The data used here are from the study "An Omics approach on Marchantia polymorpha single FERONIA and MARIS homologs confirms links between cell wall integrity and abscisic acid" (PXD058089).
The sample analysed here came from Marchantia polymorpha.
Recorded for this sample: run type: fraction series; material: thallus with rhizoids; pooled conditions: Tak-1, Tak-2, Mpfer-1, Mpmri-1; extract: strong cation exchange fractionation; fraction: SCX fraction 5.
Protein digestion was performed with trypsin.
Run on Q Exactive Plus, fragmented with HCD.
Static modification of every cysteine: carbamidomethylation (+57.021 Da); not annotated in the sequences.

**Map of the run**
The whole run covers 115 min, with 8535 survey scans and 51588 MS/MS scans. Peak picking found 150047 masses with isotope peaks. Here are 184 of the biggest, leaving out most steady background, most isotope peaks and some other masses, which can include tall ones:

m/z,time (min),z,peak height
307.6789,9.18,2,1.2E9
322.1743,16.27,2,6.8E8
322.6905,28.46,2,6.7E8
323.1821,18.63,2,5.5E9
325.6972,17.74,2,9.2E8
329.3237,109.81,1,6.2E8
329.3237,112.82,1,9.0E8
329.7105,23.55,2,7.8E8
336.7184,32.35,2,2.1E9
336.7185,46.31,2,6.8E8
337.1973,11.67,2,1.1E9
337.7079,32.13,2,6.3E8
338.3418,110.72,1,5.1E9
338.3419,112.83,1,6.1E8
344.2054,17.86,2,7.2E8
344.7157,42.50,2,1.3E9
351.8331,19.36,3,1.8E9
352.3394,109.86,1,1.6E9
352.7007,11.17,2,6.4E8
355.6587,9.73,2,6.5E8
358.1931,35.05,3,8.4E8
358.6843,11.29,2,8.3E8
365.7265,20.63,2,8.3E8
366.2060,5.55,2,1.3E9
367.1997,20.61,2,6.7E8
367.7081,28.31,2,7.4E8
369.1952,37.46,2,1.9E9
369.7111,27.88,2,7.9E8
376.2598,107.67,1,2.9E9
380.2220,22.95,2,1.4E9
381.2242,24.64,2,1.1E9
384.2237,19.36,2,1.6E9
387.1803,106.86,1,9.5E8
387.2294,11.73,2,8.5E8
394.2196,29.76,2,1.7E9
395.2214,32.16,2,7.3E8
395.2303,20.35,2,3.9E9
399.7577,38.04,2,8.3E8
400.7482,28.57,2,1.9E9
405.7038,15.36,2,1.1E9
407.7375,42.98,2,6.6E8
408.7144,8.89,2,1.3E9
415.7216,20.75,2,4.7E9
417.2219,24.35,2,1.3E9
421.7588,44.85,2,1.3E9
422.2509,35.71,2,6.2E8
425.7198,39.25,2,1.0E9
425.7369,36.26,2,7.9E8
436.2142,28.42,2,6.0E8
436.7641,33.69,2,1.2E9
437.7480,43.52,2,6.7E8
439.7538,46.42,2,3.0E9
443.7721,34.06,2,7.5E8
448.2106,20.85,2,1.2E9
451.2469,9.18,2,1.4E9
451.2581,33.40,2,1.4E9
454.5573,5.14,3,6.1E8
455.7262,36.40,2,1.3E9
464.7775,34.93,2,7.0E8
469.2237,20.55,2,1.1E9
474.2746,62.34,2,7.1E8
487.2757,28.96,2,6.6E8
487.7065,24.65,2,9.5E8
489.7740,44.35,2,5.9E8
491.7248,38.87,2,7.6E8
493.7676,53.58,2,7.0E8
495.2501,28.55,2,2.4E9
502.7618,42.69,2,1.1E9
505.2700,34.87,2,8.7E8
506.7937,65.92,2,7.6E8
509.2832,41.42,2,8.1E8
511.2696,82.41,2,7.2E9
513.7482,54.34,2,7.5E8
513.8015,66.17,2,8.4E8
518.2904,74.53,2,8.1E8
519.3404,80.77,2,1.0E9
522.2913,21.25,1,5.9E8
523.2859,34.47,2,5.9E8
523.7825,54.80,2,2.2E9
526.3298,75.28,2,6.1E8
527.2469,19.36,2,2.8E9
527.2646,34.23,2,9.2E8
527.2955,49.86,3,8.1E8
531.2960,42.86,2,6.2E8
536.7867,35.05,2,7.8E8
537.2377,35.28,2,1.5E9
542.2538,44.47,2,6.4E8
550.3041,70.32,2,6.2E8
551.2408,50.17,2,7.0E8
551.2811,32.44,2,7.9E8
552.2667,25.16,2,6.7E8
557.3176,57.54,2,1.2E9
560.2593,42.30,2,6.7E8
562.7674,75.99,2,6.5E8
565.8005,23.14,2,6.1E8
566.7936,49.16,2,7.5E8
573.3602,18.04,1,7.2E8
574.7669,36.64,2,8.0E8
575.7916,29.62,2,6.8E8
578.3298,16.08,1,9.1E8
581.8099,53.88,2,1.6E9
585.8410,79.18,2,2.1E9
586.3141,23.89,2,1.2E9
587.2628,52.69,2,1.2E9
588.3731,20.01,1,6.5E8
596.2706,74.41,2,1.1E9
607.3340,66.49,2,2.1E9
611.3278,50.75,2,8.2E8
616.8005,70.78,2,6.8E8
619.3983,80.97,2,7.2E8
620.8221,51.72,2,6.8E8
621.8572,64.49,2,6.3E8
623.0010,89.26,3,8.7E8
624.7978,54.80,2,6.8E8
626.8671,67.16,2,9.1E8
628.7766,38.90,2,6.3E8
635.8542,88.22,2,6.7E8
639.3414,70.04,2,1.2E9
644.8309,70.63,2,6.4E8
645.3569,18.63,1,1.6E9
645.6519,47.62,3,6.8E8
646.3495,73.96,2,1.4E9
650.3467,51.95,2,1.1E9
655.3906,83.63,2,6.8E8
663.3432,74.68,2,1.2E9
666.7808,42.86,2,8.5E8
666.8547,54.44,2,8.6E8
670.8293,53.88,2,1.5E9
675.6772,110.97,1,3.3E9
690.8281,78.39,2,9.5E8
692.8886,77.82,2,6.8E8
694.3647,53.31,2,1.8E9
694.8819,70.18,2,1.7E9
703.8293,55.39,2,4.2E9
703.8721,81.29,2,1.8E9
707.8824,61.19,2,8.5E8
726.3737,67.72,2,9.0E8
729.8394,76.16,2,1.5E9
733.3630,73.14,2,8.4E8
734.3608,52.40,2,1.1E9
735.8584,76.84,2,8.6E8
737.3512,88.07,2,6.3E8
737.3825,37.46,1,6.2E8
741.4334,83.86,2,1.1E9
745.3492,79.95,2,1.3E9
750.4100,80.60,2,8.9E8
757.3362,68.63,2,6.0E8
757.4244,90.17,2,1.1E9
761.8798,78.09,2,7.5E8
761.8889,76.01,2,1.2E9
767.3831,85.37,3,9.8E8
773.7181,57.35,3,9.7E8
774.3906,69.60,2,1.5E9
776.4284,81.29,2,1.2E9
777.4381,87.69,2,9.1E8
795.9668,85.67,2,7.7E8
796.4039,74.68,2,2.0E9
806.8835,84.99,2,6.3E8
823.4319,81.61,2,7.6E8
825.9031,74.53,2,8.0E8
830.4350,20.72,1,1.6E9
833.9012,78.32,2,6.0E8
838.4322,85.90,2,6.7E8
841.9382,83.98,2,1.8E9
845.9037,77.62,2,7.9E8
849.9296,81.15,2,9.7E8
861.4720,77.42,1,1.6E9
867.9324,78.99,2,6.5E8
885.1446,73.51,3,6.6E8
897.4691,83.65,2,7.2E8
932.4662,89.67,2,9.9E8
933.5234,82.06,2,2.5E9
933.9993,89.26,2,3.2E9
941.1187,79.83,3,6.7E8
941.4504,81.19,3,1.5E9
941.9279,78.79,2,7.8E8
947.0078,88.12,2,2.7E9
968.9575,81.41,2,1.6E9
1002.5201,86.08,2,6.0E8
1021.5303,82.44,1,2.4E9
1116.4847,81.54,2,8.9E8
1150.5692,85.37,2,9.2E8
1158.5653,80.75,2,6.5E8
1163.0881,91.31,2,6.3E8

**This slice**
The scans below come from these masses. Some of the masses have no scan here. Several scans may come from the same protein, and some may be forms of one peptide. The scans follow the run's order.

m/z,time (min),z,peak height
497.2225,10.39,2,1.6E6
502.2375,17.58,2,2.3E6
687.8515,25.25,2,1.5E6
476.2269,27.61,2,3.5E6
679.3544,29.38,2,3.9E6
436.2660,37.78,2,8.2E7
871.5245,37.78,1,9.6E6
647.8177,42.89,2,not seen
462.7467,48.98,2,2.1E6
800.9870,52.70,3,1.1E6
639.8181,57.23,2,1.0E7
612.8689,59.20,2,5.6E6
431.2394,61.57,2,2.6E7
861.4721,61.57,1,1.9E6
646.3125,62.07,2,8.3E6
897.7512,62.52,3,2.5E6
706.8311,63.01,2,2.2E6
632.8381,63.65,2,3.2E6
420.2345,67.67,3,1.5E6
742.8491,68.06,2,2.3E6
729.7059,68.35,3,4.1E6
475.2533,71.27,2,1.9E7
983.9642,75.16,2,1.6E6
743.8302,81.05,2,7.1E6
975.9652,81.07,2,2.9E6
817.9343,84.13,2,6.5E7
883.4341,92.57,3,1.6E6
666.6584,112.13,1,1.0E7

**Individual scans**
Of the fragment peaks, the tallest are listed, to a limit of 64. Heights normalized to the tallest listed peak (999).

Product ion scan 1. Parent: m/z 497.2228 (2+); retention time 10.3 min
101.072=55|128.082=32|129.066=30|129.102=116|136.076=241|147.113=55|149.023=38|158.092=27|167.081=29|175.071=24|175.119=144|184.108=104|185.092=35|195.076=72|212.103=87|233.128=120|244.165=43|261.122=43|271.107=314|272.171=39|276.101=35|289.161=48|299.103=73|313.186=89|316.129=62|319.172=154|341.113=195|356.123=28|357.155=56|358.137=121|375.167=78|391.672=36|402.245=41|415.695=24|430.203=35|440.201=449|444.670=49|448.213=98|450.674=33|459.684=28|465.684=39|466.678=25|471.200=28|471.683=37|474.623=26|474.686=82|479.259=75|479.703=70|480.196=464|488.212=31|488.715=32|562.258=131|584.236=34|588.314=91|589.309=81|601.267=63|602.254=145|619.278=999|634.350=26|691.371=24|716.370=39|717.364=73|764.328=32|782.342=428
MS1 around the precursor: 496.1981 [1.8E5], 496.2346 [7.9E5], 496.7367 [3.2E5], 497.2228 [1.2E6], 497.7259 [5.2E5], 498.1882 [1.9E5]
Candidates:
1) NPYGNEGSR (confident)
Identified fragments:
175.12 y1
319.17 y3
448.21 y4
562.26 y5
619.28 y6
782.34 y7
391.67 y7^2
440.20 y8^2
212.10 b2
375.17 b3
158.09 y1-NH3
430.20 y4-H2O
601.27 y6-H2O
602.25 y6-NH3
764.33 y7-H2O
195.08 b2-NH3
357.16 b3-H2O
358.14 b3-NH3
184.11 a2
488.21 parent-H2O^2
233.13 internal-PY-CO
261.12 internal-PY
136.08 immonium Y
488.72 parent-H2O^2+i

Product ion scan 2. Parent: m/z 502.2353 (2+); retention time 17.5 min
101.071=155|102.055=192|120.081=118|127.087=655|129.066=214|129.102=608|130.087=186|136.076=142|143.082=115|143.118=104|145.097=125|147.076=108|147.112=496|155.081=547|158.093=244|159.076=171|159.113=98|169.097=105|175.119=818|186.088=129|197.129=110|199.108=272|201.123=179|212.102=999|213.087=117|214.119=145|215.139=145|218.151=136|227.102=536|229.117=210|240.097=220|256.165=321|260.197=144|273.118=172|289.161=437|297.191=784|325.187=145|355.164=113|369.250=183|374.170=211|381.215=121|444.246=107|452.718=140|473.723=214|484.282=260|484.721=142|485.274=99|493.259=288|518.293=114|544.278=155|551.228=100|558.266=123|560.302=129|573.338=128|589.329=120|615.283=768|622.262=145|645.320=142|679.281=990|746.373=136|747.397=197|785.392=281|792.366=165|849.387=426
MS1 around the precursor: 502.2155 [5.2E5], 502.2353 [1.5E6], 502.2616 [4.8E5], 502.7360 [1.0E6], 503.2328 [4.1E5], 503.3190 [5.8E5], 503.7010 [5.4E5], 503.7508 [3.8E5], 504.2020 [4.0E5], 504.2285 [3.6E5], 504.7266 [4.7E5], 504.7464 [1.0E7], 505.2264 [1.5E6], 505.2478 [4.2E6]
Candidates:
1) GPGLGAM(ox)DNR (confident)
Identified fragments:
175.12 y1
289.16 y2
551.23 y4
622.26 y5
679.28 y6
792.37 y7
849.39 y8
473.72 y9^2
155.08 b2
212.10 b3
325.19 b4
158.09 y1-NH3
558.27 y5-CH4SO
615.28 y6-CH4SO
785.39 y8-CH4SO
127.09 a2
297.19 a4

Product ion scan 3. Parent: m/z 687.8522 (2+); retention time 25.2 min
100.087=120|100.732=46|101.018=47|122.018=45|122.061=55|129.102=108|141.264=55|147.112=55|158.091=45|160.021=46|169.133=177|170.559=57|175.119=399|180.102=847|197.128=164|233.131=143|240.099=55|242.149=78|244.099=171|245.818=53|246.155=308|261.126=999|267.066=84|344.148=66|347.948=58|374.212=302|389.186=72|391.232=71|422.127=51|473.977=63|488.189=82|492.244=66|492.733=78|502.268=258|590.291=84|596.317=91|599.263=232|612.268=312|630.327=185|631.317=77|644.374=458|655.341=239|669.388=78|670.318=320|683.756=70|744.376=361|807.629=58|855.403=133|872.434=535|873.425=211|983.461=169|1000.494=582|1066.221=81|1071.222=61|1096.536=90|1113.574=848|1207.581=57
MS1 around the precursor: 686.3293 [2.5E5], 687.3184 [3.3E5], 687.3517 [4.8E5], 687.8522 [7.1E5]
Candidates:
1) IM(ox)IQQNQQQAR via the M+1 peak (confident)
Identified fragments:
175.12 y1
246.16 y2
1113.57 y9
261.13 b2
374.21 b3
502.27 b4
630.33 b5
744.38 b6
872.43 b7
1000.49 b8
158.09 y1-NH3
197.13 b2-CH4SO
855.40 b7-NH3
983.46 b8-NH3
233.13 a2
242.15 internal-IQ
389.19 internal-M(ox)IQ

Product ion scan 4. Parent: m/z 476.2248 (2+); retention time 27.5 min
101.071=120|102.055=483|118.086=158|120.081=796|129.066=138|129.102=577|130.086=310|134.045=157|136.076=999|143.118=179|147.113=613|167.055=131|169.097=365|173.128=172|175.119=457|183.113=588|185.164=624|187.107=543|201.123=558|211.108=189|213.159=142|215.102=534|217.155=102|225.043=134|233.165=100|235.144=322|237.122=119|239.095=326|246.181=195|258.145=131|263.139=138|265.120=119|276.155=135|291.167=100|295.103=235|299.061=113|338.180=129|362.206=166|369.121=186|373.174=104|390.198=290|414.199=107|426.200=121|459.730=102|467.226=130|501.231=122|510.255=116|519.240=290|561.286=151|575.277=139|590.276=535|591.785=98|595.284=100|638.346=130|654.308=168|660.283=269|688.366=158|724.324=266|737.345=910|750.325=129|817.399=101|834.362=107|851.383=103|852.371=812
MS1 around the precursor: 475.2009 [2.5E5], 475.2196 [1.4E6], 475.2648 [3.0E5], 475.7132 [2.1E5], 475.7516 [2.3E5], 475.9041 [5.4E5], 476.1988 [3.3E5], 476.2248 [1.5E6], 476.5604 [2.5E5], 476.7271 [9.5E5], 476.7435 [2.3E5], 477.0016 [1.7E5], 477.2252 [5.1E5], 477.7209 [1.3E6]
Candidates:
1) VDFAENEK (confident)
Identified fragments:
147.11 y1
276.16 y2
390.20 y3
519.24 y4
590.28 y5
737.35 y6
852.37 y7
215.10 b2
129.10 y1-H2O
130.09 y1-NH3
258.15 y2-H2O
373.17 y3-NH3
501.23 y4-H2O
834.36 y7-H2O
187.11 a2
102.06 immonium E
120.08 immonium F

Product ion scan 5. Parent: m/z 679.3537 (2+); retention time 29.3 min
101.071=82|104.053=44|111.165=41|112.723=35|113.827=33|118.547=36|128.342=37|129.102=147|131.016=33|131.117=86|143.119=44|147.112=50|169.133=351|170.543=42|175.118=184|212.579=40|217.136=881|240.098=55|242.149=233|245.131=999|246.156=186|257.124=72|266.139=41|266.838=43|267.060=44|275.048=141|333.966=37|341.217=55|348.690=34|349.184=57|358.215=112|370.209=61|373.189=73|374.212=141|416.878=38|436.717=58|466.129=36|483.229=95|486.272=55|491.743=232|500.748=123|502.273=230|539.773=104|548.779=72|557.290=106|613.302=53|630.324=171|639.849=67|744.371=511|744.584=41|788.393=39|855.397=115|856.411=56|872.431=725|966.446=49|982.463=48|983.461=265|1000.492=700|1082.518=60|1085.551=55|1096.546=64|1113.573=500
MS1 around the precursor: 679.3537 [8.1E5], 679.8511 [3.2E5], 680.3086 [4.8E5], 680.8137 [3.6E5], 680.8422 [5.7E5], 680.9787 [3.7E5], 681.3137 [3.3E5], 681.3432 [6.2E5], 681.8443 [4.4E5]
Candidates:
1) IMIQQNQQQAR (confident)
Identified fragments:
175.12 y1
246.16 y2
374.21 y3
502.27 y4
630.32 y5
744.37 y6
872.43 y7
436.72 y7^2
1000.49 y8
500.75 y8^2
1113.57 y9
557.29 y9^2
245.13 b2
358.22 b3
486.27 b4
613.30 y5-NH3
855.40 y7-NH3
983.46 y8-NH3
1096.55 y9-NH3
548.78 y9-NH3^2
217.14 a2
242.15 internal-IQ
257.12 internal-QQ
370.21 internal-IQQ
373.19 internal-MIQ
101.07 immonium Q
104.05 immonium M

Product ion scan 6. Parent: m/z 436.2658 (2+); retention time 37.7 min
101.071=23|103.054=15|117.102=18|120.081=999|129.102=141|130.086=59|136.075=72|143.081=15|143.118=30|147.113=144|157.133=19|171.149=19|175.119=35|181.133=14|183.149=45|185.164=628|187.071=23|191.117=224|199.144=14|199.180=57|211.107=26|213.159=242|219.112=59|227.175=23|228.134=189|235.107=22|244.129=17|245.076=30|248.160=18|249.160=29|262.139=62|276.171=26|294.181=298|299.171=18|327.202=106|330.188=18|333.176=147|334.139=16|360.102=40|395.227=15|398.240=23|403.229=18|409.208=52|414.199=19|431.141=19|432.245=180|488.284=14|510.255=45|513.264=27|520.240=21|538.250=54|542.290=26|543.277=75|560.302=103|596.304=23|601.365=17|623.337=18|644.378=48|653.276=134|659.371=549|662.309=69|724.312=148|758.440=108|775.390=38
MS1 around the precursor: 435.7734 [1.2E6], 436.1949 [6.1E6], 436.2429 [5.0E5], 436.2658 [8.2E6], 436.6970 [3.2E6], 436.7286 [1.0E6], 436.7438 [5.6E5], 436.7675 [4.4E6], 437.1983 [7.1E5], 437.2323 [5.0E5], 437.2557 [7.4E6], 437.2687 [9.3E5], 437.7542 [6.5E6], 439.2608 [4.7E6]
Candidates:
1) LVVQVADK (confident)
Identified fragments:
147.11 y1
262.14 y2
333.18 y3
432.25 y4
560.30 y5
659.37 y6
330.19 y6^2
758.44 y7
213.16 b2
129.10 y1-H2O
130.09 y1-NH3
244.13 y2-H2O
542.29 y5-H2O
543.28 y5-NH3
185.16 a2
171.15 internal-VV-CO
187.07 internal-AD
199.14 internal-VV
228.13 internal-VQ
299.17 internal-QVA
327.20 internal-VVQ
398.24 internal-VQVA
414.20 internal-QVAD
101.07 immonium Q

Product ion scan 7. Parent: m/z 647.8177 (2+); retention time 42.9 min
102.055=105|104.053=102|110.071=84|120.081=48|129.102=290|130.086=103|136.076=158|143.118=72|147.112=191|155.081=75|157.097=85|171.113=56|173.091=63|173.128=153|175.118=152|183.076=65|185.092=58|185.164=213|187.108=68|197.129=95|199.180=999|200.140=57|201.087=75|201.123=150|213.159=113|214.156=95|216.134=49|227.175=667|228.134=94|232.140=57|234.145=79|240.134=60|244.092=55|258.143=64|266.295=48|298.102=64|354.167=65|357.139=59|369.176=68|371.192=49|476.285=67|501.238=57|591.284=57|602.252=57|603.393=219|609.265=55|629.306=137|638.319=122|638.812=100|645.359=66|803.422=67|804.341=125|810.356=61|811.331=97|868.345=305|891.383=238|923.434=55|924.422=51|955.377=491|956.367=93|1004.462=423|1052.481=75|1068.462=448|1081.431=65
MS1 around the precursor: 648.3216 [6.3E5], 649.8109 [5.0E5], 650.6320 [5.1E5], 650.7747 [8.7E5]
Candidates:
1) LILSGSDDM(ox)TAR (confident)
Identified fragments:
175.12 y1
609.27 y5
811.33 y7
868.35 y8
955.38 y9
1068.46 y10
227.18 b2
891.38 y9-CH4SO
1004.46 y10-CH4SO
199.18 a2
638.81 parent-H2O^2
240.13 internal-LSG-H2O
258.14 internal-LSG
104.05 immonium M

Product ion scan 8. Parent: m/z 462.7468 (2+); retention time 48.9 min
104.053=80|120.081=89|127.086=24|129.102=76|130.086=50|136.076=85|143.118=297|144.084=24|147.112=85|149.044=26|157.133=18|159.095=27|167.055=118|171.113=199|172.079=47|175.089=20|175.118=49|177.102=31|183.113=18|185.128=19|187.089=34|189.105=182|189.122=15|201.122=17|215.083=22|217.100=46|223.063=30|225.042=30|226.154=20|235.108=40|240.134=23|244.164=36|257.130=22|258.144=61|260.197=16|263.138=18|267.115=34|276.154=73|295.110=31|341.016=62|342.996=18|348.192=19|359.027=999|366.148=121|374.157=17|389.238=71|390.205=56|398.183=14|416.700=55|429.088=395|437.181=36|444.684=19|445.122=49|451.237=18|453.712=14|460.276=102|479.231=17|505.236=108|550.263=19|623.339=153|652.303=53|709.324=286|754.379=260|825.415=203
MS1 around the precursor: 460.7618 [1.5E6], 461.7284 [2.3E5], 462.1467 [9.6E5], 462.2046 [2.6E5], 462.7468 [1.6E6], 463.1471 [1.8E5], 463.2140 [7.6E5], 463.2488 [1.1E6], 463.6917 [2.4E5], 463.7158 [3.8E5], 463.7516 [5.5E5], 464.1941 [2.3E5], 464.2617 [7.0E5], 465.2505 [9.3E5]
Candidates:
1) VAMYALEK (confident)
Identified fragments:
147.11 y1
276.15 y2
389.24 y3
460.28 y4
623.34 y5
754.38 y6
825.42 y7
171.11 b2
129.10 y1-H2O
130.09 y1-NH3
258.14 y2-H2O
143.12 a2
348.19 internal-YAL
366.15 internal-AMY
437.18 internal-AMYA
479.23 internal-MYAL
104.05 immonium M
136.08 immonium Y

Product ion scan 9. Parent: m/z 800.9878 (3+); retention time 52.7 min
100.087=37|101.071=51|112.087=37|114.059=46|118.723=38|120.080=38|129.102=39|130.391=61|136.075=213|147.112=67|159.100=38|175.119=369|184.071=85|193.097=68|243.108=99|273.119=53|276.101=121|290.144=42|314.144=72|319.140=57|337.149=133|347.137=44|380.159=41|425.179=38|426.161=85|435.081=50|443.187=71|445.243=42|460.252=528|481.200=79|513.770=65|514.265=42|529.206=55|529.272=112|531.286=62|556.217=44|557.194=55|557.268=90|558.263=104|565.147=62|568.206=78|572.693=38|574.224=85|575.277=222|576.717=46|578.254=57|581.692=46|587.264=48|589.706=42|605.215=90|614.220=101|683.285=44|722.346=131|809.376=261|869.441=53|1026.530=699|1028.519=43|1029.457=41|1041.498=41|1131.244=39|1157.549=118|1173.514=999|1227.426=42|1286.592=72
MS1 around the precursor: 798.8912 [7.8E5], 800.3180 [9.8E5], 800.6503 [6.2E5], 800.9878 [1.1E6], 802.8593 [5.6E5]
Candidates: no confident match

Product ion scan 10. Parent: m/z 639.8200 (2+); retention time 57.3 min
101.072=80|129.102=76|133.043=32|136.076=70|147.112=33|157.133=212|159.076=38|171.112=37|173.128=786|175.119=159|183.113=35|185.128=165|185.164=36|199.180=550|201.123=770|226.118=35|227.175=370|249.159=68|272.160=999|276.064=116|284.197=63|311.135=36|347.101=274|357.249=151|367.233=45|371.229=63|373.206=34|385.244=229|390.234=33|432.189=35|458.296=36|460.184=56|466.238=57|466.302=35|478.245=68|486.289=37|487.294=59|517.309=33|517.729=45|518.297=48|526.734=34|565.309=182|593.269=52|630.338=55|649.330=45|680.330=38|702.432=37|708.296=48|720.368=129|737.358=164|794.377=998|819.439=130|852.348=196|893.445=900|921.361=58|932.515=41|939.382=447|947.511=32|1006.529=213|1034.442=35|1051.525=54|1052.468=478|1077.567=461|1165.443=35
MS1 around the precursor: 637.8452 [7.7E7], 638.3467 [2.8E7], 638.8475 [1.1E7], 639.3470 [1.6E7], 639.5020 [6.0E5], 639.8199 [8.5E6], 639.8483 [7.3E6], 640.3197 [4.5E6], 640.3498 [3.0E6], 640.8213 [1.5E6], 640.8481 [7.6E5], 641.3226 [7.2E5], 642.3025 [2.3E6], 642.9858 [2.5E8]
Relative to scan 7, this peptide measures about 16.00 Da lighter. The peaks in common include that scan's b2 and y1. Shifted by that mass: scan 7's y5 to 593.27, y8 to 852.35, y9 to 939.38, y10 to 1052.47.
Candidates:
1) LILSGSDDMTAR (confident)
Identified fragments:
175.12 y1
478.25 y4
593.27 y5
708.30 y6
852.35 y8
939.38 y9
1052.47 y10
526.73 y10^2
227.18 b2
921.36 y9-H2O
1034.44 y10-H2O
517.73 y10-H2O^2
466.30 b5-H2O
199.18 a2
371.23 internal-ILSG

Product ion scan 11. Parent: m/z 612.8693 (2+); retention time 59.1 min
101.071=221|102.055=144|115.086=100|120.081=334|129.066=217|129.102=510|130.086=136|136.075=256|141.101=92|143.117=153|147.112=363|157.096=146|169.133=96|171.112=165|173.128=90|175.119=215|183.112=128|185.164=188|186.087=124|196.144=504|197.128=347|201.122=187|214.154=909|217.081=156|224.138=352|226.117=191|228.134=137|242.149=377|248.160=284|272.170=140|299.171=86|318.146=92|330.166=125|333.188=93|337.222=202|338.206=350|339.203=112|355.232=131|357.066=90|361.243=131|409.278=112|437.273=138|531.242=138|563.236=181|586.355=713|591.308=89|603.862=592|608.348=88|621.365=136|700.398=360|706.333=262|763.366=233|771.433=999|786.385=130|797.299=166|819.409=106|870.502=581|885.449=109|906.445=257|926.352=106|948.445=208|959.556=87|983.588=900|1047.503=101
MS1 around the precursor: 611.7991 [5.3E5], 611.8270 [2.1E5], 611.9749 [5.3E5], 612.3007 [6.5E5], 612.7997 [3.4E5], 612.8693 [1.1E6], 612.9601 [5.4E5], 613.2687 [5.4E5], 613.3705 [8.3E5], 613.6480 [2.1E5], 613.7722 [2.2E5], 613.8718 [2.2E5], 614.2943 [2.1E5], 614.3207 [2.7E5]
Candidates:
1) QILVANPQLTK (confident)
Identified fragments:
147.11 y1
248.16 y2
361.24 y3
586.36 y5
700.40 y6
771.43 y7
870.50 y8
983.59 y9
242.15 b2
355.23 b3
129.10 y1-H2O
130.09 y1-NH3
224.14 b2-H2O
337.22 b3-H2O
338.21 b3-NH3
437.27 b4-NH3
621.37 b6-H2O
959.56 b9-H2O
101.07 a1
214.15 a2
603.86 parent-H2O^2
143.12 internal-VA-CO
171.11 internal-VA
186.09 internal-AN
226.12 internal-PQ
339.20 internal-PQL

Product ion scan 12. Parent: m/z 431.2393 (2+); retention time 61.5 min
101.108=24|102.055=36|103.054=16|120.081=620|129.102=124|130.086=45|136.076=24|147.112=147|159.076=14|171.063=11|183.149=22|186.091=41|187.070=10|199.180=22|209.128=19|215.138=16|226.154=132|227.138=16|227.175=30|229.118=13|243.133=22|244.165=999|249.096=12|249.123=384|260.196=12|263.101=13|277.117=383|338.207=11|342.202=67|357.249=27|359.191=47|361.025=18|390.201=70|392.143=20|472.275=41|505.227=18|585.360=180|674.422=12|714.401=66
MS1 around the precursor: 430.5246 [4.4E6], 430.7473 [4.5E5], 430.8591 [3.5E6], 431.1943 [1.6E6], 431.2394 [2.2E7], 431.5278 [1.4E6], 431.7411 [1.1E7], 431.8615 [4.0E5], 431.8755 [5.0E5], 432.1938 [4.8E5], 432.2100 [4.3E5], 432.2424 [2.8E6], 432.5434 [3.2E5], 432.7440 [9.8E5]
Candidates:
1) FEILDPK (confident)
Identified fragments:
147.11 y1
244.17 y2
359.19 y3
472.28 y4
585.36 y5
714.40 y6
277.12 b2
390.20 b3
129.10 y1-H2O
130.09 y1-NH3
226.15 y2-H2O
227.14 y2-NH3
249.12 a2
199.18 internal-IL-CO
215.14 internal-EI-CO
227.18 internal-IL
229.12 internal-LD
243.13 internal-EI
342.20 internal-ILD
101.11 immonium K
102.06 immonium E
120.08 immonium F

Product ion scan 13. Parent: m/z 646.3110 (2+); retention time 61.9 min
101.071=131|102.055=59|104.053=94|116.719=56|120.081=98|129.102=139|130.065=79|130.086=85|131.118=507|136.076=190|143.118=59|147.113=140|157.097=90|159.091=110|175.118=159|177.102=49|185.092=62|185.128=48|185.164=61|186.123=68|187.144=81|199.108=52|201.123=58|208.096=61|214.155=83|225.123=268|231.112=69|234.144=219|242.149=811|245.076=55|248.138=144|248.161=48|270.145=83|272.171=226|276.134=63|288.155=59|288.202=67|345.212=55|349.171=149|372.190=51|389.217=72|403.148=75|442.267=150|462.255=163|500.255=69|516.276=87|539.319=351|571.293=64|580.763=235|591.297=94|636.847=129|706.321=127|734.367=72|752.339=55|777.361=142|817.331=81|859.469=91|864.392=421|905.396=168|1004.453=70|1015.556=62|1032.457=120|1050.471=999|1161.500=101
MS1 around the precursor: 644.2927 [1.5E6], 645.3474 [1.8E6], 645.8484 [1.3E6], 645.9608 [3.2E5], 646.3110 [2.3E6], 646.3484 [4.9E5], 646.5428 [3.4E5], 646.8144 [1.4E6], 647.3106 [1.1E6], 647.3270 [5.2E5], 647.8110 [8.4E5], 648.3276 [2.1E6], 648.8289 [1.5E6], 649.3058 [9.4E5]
Candidates:
1) IQWSADEIDSK (confident)
Identified fragments:
147.11 y1
234.14 y2
349.17 y3
462.26 y4
591.30 y5
706.32 y6
777.36 y7
864.39 y8
1050.47 y9
242.15 b2
129.10 y1-H2O
130.09 y1-NH3
1032.46 y9-H2O
1161.50 y10-NH3
580.76 y10-H2O^2
225.12 b2-NH3
214.16 a2
245.08 internal-DE
403.15 internal-SADE
101.07 immonium Q
102.06 immonium E
159.09 immonium W

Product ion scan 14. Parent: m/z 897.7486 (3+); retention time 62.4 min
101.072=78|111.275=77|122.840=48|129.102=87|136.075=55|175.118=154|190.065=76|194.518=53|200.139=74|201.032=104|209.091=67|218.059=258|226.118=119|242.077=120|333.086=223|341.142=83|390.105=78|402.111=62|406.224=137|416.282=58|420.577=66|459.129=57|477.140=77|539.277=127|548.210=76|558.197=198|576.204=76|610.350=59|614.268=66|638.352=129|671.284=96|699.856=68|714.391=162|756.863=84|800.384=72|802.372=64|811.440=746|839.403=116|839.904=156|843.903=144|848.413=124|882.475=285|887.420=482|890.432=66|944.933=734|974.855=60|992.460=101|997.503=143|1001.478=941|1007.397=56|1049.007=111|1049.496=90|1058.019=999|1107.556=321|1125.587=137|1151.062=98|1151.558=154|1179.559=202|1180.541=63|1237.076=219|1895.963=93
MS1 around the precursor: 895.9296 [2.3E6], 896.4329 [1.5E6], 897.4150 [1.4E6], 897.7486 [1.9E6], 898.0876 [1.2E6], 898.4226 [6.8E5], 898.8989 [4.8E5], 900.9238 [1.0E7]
Candidates:
1) GCDGSVLLDSSSNSGEKDAPPNAGSLR via the M+1 peak (confident)
Identified fragments:
175.12 y1
714.39 y7
811.44 y8
406.22 y8^2
882.48 y9
997.50 y10
1125.59 y11
699.86 y14^2
756.86 y15^2
800.38 y16^2
843.90 y17^2
887.42 y18^2
944.93 y19^2
1001.48 y20^2
1058.02 y21^2
1107.56 y22^2
1151.06 y23^2
1179.56 y24^2
1237.08 y25^2
218.06 b2
333.09 b3
390.11 b4
477.14 b5
576.20 b6
802.37 b8
992.46 y20-H2O^2
1049.01 y21-H2O^2
1049.50 y21-NH3^2
459.13 b5-H2O
558.20 b6-H2O
671.28 b7-H2O
190.07 a2
548.21 a6
1151.56 y23^2+i

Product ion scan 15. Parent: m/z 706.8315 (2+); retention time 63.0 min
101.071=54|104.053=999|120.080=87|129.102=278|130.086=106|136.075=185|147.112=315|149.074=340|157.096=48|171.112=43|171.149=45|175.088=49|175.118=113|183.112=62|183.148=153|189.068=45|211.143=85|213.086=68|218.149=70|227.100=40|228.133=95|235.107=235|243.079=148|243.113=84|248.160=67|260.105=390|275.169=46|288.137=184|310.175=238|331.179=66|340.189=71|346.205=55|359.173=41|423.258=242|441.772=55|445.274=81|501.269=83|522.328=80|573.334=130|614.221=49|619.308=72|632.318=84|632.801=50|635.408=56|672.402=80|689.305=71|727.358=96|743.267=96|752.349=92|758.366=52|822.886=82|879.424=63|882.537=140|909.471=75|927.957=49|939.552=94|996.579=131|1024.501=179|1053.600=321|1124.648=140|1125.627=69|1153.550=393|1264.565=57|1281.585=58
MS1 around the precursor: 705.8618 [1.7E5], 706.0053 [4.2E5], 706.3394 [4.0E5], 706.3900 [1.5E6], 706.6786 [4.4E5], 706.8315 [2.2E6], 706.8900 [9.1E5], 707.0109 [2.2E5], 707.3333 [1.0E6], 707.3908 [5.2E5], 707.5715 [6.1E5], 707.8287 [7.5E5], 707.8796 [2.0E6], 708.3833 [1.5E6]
Candidates:
1) MQEDCNLVLYK (confident)
Identified fragments:
147.11 y1
310.18 y2
423.26 y3
522.33 y4
635.41 y5
909.47 y7
1024.50 y8
1153.55 y9
260.11 b2
129.10 y1-H2O
130.09 y1-NH3
632.80 y10-NH3^2
243.08 b2-NH3
228.13 internal-NL
101.07 immonium Q
104.05 immonium M
136.08 immonium Y
Likely co-fragmented peptide: VGMAGGGPLVQVQAK/2 at m/z 706.39, with b2 157.10, y2 218.15, b3 288.14, y3 346.21, b4 359.17, y4 445.27, y5 573.33, y6 672.40, y8 882.54, y9 939.55, y10 996.58, y11 1053.60

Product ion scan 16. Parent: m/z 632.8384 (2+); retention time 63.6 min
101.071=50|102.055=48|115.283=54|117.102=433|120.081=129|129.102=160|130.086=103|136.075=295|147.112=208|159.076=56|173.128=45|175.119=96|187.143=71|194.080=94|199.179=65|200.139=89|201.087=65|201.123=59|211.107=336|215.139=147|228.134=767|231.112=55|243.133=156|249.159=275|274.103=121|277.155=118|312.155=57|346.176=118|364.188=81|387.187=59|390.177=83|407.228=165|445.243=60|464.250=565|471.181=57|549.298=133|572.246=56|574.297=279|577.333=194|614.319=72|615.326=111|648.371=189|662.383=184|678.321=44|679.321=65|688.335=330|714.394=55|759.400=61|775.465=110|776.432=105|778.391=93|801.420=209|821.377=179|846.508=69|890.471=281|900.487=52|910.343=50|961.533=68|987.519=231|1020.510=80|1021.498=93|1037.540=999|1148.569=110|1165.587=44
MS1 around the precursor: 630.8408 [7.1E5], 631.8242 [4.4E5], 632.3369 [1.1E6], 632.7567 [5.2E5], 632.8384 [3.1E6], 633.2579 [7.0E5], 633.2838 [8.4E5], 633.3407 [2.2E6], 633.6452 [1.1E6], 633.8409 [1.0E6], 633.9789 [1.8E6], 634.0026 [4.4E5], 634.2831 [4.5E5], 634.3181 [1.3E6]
Candidates:
1) VQFNQALGPYK (confident)
Identified fragments:
147.11 y1
407.23 y3
464.25 y4
577.33 y5
648.37 y6
776.43 y7
890.47 y8
1037.54 y9
1165.59 y10
228.13 b2
688.34 b6
801.42 b7
129.10 y1-H2O
130.09 y1-NH3
759.40 y7-NH3
1020.51 y9-NH3
1148.57 y10-NH3
211.11 b2-NH3
200.14 a2
390.18 internal-QFN
101.07 immonium Q
120.08 immonium F
136.08 immonium Y
Likely co-fragmented peptide: SGGTDALLSTVSR/2 at m/z 632.33, with y1 175.12, y5 549.30, y6 662.38, y7 775.47, y9 961.53

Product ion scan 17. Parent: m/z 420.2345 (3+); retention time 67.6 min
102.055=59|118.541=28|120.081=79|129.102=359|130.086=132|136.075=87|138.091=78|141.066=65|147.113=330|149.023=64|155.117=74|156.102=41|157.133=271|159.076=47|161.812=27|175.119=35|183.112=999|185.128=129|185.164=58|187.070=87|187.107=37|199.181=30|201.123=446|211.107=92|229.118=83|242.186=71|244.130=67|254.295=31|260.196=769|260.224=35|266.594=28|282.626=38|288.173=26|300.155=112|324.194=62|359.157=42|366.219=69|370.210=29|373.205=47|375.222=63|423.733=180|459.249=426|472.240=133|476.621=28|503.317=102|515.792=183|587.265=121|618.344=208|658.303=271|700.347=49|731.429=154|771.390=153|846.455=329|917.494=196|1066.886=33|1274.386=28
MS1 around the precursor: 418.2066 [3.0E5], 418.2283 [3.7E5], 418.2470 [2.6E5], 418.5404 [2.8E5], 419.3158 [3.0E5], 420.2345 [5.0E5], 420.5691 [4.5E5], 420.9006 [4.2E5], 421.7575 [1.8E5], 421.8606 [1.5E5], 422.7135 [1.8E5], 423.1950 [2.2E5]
Candidates:
1) EVLADLDKDLK (confident)
Identified fragments:
147.11 y1
260.20 y2
375.22 y3
503.32 y4
618.34 y5
731.43 y6
366.22 y6^2
846.46 y7
423.73 y7^2
917.49 y8
459.25 y8^2
515.79 y9^2
229.12 b2
129.10 y1-H2O
130.09 y1-NH3
242.19 y2-H2O
211.11 b2-H2O
324.19 b3-H2O
102.06 a1
201.12 a2
157.13 internal-LA-CO
159.08 internal-AD-CO
185.13 internal-LA
187.07 internal-AD
244.13 internal-DK
300.16 internal-LAD
359.16 internal-DKD
472.24 internal-DLDK

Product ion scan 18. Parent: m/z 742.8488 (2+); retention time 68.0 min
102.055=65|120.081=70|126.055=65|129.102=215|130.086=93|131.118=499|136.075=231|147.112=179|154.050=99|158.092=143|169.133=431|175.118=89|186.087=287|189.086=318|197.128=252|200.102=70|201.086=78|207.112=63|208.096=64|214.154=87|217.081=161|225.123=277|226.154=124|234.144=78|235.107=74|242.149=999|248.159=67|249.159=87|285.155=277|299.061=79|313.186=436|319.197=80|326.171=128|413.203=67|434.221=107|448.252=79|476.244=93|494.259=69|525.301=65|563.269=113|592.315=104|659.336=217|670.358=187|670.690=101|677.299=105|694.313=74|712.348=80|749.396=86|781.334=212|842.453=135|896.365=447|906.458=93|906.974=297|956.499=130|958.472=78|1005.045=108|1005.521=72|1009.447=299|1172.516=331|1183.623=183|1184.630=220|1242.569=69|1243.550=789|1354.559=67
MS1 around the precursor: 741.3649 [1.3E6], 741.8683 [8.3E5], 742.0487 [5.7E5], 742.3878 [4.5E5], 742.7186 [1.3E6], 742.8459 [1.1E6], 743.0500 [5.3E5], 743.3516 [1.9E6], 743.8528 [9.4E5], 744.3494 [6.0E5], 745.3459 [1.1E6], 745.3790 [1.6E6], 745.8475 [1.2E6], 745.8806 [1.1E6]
Candidates:
1) LQAYIDSMEDATK (confident)
Identified fragments:
147.11 y1
248.16 y2
319.20 y3
434.22 y4
563.27 y5
694.31 y6
781.33 y7
896.37 y8
1009.45 y9
1172.52 y10
1243.55 y11
242.15 b2
313.19 b3
476.24 b4
129.10 y1-H2O
130.09 y1-NH3
677.30 y12-H2O^2
225.12 b2-NH3
214.15 a2
448.25 a4
200.10 internal-QA
207.11 internal-AY-CO
235.11 internal-AY
102.06 immonium E
136.08 immonium Y

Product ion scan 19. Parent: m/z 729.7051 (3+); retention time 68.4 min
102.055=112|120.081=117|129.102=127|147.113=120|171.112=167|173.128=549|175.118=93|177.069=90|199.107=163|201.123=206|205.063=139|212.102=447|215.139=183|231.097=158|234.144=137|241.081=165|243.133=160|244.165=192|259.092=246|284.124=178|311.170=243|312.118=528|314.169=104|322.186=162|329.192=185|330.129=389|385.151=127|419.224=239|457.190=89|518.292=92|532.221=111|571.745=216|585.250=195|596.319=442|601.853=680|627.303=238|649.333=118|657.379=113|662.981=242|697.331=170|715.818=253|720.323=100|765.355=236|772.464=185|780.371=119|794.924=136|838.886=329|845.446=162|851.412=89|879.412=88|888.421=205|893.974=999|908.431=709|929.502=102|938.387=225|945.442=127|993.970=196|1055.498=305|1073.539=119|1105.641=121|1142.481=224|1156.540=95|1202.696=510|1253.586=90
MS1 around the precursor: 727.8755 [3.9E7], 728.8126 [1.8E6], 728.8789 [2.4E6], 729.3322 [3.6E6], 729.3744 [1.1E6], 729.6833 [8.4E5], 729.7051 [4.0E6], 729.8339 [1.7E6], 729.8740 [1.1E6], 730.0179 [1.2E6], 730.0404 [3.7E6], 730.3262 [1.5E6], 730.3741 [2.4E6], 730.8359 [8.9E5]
Candidates:
1) EEAAPTEEQPPHVAAGALLTR (probable)
Identified fragments:
175.12 y1
772.46 y8
1105.64 y11
1202.70 y12
601.85 y12^2
794.92 y15^2
845.45 y16^2
893.97 y17^2
259.09 b2
330.13 b3
241.08 b2-H2O
312.12 b3-H2O
102.06 a1
231.10 a2
457.19 internal-PTEE
585.25 internal-PTEEQ

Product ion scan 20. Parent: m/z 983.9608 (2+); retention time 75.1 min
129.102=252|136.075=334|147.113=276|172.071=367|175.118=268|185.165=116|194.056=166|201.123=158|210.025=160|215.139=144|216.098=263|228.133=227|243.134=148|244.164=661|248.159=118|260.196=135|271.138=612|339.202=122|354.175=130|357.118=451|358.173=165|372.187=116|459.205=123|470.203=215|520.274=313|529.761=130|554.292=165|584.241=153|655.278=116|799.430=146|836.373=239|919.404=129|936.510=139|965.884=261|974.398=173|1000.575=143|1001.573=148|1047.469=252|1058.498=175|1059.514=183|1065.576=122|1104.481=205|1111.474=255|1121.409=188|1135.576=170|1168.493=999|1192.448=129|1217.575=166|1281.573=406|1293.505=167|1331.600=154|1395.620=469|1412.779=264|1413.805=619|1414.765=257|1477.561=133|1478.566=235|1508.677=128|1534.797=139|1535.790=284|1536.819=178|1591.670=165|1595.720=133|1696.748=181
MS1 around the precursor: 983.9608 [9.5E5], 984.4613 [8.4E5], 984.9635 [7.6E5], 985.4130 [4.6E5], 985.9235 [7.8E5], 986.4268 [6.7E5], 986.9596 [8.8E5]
Candidates:
1) NGVTSLNLGGAM(ox)GGSDFEPK (confident)
Identified fragments:
147.11 y1
244.16 y2
520.27 y4
836.37 y8
1111.47 y11
1168.49 y12
1281.57 y13
1395.62 y14
1508.68 y15
1595.72 y16
172.07 b2
271.14 b3
372.19 b4
799.43 b8
129.10 y1-H2O
1047.47 y11-CH4SO
1217.58 y13-CH4SO
354.18 b4-H2O
554.29 b6-H2O
228.13 internal-LGG

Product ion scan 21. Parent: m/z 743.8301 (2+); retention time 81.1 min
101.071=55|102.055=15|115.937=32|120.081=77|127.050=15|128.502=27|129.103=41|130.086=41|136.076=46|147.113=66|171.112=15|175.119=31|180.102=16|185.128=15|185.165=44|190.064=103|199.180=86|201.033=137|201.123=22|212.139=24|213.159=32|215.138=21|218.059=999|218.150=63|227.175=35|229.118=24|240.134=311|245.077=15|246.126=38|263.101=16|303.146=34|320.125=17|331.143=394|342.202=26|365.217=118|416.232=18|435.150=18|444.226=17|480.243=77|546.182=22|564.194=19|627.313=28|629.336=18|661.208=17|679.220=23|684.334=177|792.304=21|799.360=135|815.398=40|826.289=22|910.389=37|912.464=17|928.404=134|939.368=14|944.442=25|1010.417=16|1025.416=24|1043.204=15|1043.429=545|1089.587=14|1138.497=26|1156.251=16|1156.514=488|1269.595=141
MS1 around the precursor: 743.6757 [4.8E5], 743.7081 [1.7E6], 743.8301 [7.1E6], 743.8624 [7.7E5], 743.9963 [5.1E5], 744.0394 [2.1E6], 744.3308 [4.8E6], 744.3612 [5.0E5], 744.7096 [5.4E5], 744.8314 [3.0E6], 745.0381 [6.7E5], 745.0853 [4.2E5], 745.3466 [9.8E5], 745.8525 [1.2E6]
Candidates:
1) GCIIDEDGFDFAK (confident)
Identified fragments:
147.11 y1
218.15 y2
365.22 y3
480.24 y4
627.31 y5
684.33 y6
799.36 y7
928.40 y8
1043.43 y9
1156.51 y10
1269.60 y11
218.06 b2
331.14 b3
444.23 b4
129.10 y1-H2O
130.09 y1-NH3
201.12 y2-NH3
910.39 y8-H2O
1025.42 y9-H2O
1138.50 y10-H2O
190.06 a2
303.15 a3
416.23 a4
199.18 internal-II-CO
227.18 internal-II
229.12 internal-ID
245.08 internal-DE
263.10 internal-FD
320.13 internal-DGF
342.20 internal-IID
435.15 internal-DGFD
102.06 immonium E
120.08 immonium F

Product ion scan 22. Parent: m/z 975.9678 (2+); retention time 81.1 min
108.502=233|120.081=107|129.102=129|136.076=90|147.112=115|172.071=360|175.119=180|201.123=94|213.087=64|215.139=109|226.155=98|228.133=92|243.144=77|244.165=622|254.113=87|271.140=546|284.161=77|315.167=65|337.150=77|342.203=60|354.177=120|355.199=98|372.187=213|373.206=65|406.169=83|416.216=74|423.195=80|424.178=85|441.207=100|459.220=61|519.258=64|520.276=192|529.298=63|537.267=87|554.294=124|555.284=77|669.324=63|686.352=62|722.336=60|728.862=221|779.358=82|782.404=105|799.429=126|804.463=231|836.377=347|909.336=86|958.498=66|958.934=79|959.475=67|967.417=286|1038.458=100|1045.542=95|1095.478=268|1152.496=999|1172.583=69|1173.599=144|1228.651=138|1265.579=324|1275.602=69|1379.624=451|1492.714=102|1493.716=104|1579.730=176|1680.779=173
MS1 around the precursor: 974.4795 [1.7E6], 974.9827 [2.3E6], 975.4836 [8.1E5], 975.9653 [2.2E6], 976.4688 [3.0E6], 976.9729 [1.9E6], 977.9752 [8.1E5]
Against scan 20, the neutral mass is about 15.99 Da lighter. The peaks in common include that scan's b2, b3, b4, b8, y1, y2, y4 and y8. Shifted by that mass: scan 20's y11 to 1095.48, y12 to 1152.50, y13 to 1265.58, y14 to 1379.62, y15 to 1492.71.
Candidates:
1) NGVTSLNLGGAMGGSDFEPK (confident)
Identified fragments:
147.11 y1
244.17 y2
373.21 y3
520.28 y4
722.34 y6
779.36 y7
836.38 y8
967.42 y9
1038.46 y10
1095.48 y11
1152.50 y12
1265.58 y13
1379.62 y14
1492.71 y15
1579.73 y16
1680.78 y17
172.07 b2
271.14 b3
372.19 b4
459.22 b5
686.35 b7
799.43 b8
1172.58 b13
129.10 y1-H2O
226.16 y2-H2O
355.20 y3-H2O
254.11 b3-NH3
354.18 b4-H2O
441.21 b5-H2O
554.29 b6-H2O
669.32 b7-NH3
782.40 b8-NH3
243.14 a3
201.12 internal-VT
228.13 internal-LN
315.17 internal-SLN
416.22 internal-TSLN
120.08 immonium F
1493.72 y15+i

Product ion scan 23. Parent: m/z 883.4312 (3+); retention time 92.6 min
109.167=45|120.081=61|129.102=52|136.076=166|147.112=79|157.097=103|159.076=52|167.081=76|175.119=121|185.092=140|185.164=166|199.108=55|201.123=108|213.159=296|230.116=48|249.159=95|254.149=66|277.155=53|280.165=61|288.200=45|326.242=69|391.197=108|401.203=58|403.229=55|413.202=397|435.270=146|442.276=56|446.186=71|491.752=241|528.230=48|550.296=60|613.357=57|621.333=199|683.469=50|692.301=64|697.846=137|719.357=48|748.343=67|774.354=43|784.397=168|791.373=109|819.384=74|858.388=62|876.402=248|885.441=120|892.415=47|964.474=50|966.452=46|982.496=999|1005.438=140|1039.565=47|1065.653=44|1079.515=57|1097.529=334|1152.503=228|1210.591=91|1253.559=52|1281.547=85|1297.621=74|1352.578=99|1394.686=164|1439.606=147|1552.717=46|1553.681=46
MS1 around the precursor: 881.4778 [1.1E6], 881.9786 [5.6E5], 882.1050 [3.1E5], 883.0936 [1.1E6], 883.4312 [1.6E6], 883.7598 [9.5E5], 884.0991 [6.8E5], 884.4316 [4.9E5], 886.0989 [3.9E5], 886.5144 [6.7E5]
Candidates:
1) LYNFNGVTGATDPSLDPTYADFLR via the M+1 peak (probable)
2) LYNFN(deam)GVTGATDPSLDPTYADFLR (unlikely)
Identified fragments, assuming the first:
175.12 y1
288.20 y2
435.27 y3
550.30 y4
621.33 y5
784.40 y6
885.44 y7
982.50 y8
491.75 y8^2
1097.53 y9
1210.59 y10
1297.62 y11
1394.69 y12
697.85 y12^2
277.16 b2
391.20 b3
966.45 b9
1253.56 b12
964.47 y8-H2O
1079.52 y9-H2O
692.30 b6-NH3
791.37 b7-NH3
892.42 b8-NH3
249.16 a2
129.10 internal-GV-CO
157.10 internal-GV
159.08 internal-TG
167.08 internal-PS-H2O
185.09 internal-PS
199.11 internal-PT
201.12 internal-VT
413.20 internal-DPSL
120.08 immonium F
136.08 immonium Y

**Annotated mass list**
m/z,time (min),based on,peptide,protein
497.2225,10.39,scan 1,NPYGNEGSR,glutamate dehydrogenase (NADP(+)) (A0A176WCK9)
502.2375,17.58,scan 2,GPGLGAM(ox)DNR,RRM domain-containing protein (A0A176WME8)
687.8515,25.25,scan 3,IM(ox)IQQNQQQAR via the M+1 peak,RRM domain-containing protein (A0A176WME8)
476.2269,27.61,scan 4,VDFAENEK,RRM domain-containing protein (A0A176WME8)
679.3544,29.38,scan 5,IMIQQNQQQAR,RRM domain-containing protein (A0A176WME8)
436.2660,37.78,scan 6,LVVQVADK,Proteasome subunit alpha type (A0A176VNJ1)
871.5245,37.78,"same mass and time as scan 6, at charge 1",LVVQVADK,Proteasome subunit alpha type (A0A176VNJ1)
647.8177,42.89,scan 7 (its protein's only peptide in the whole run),LILSGSDDM(ox)TAR,Uncharacterized protein (A0A176VW97) (rests on one peptide)
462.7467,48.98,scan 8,VAMYALEK,glutamate dehydrogenase (NADP(+)) (A0A176WCK9)
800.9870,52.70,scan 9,unknown,-
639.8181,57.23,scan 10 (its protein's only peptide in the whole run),LILSGSDDMTAR,Uncharacterized protein (A0A176VW97) (rests on one peptide)
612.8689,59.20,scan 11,QILVANPQLTK,RRM domain-containing protein (A0A176WME8)
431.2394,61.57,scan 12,FEILDPK,Proteasome subunit alpha type (A0A176VNJ1)
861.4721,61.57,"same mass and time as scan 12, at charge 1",FEILDPK,Proteasome subunit alpha type (A0A176VNJ1)
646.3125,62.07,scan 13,IQWSADEIDSK,glutamate dehydrogenase (NADP(+)) (A0A176WCK9)
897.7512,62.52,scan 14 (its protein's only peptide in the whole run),GCDGSVLLDSSSNSGEKDAPPNAGSLR via the M+1 peak,Peroxidase (A0AAF6B008) (rests on one peptide)
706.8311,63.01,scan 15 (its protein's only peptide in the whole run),MQEDCNLVLYK,Bulb-type lectin domain-containing protein (A0A2R6VYY1) (rests on one peptide)
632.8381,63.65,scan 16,VQFNQALGPYK,glutamate dehydrogenase (NADP(+)) (A0A176WCK9)
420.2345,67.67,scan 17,EVLADLDKDLK,glutamate dehydrogenase (NADP(+)) (A0A176WCK9)
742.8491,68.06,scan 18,LQAYIDSMEDATK,Proteasome subunit alpha type (A0A176VNJ1)
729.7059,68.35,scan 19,EEAAPTEEQPPHVAAGALLTR,Proteasome subunit alpha type (A0A176VNJ1)
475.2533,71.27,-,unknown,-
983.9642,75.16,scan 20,NGVTSLNLGGAM(ox)GGSDFEPK,glutamate dehydrogenase (NADP(+)) (A0A176WCK9)
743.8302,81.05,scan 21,GCIIDEDGFDFAK,glutamate dehydrogenase (NADP(+)) (A0A176WCK9)
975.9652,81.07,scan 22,NGVTSLNLGGAMGGSDFEPK,glutamate dehydrogenase (NADP(+)) (A0A176WCK9)
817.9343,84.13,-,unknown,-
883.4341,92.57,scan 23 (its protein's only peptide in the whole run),LYNFNGVTGATDPSLDPTYADFLR via the M+1 peak,Peroxidase (A0AAF6B008) (rests on one peptide)
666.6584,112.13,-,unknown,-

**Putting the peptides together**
- Scans 1, 8, 13, 16, 17, 20, 21 and 22: 7 peptides of glutamate dehydrogenase (NADP(+)) (AXG93_3612s1260, A0A176WCK9). These scans cover residues 144-152, 344-354, 379-398, 483-493, 505-512, 528-540 and 653-663 of its 714 residues.
- Scans 2, 3, 4, 5 and 11: 4 peptides of RRM domain-containing protein (AXG93_4605s1000, A0A176WME8). These scans cover residues 168-175, 304-325 and 502-511 of its 775 residues.
- Scans 6, 12, 18 and 19: 4 peptides of Proteasome subunit alpha type (AXG93_138s1220, A0A176VNJ1). These scans cover residues 108-115, 220-226 and 228-261 of its 281 residues.
- Scans 14 and 23: 2 peptides of Peroxidase (Mp_3g12240, A0AAF6B008). These scans cover residues 73-99 and 207-230 of its 327 residues.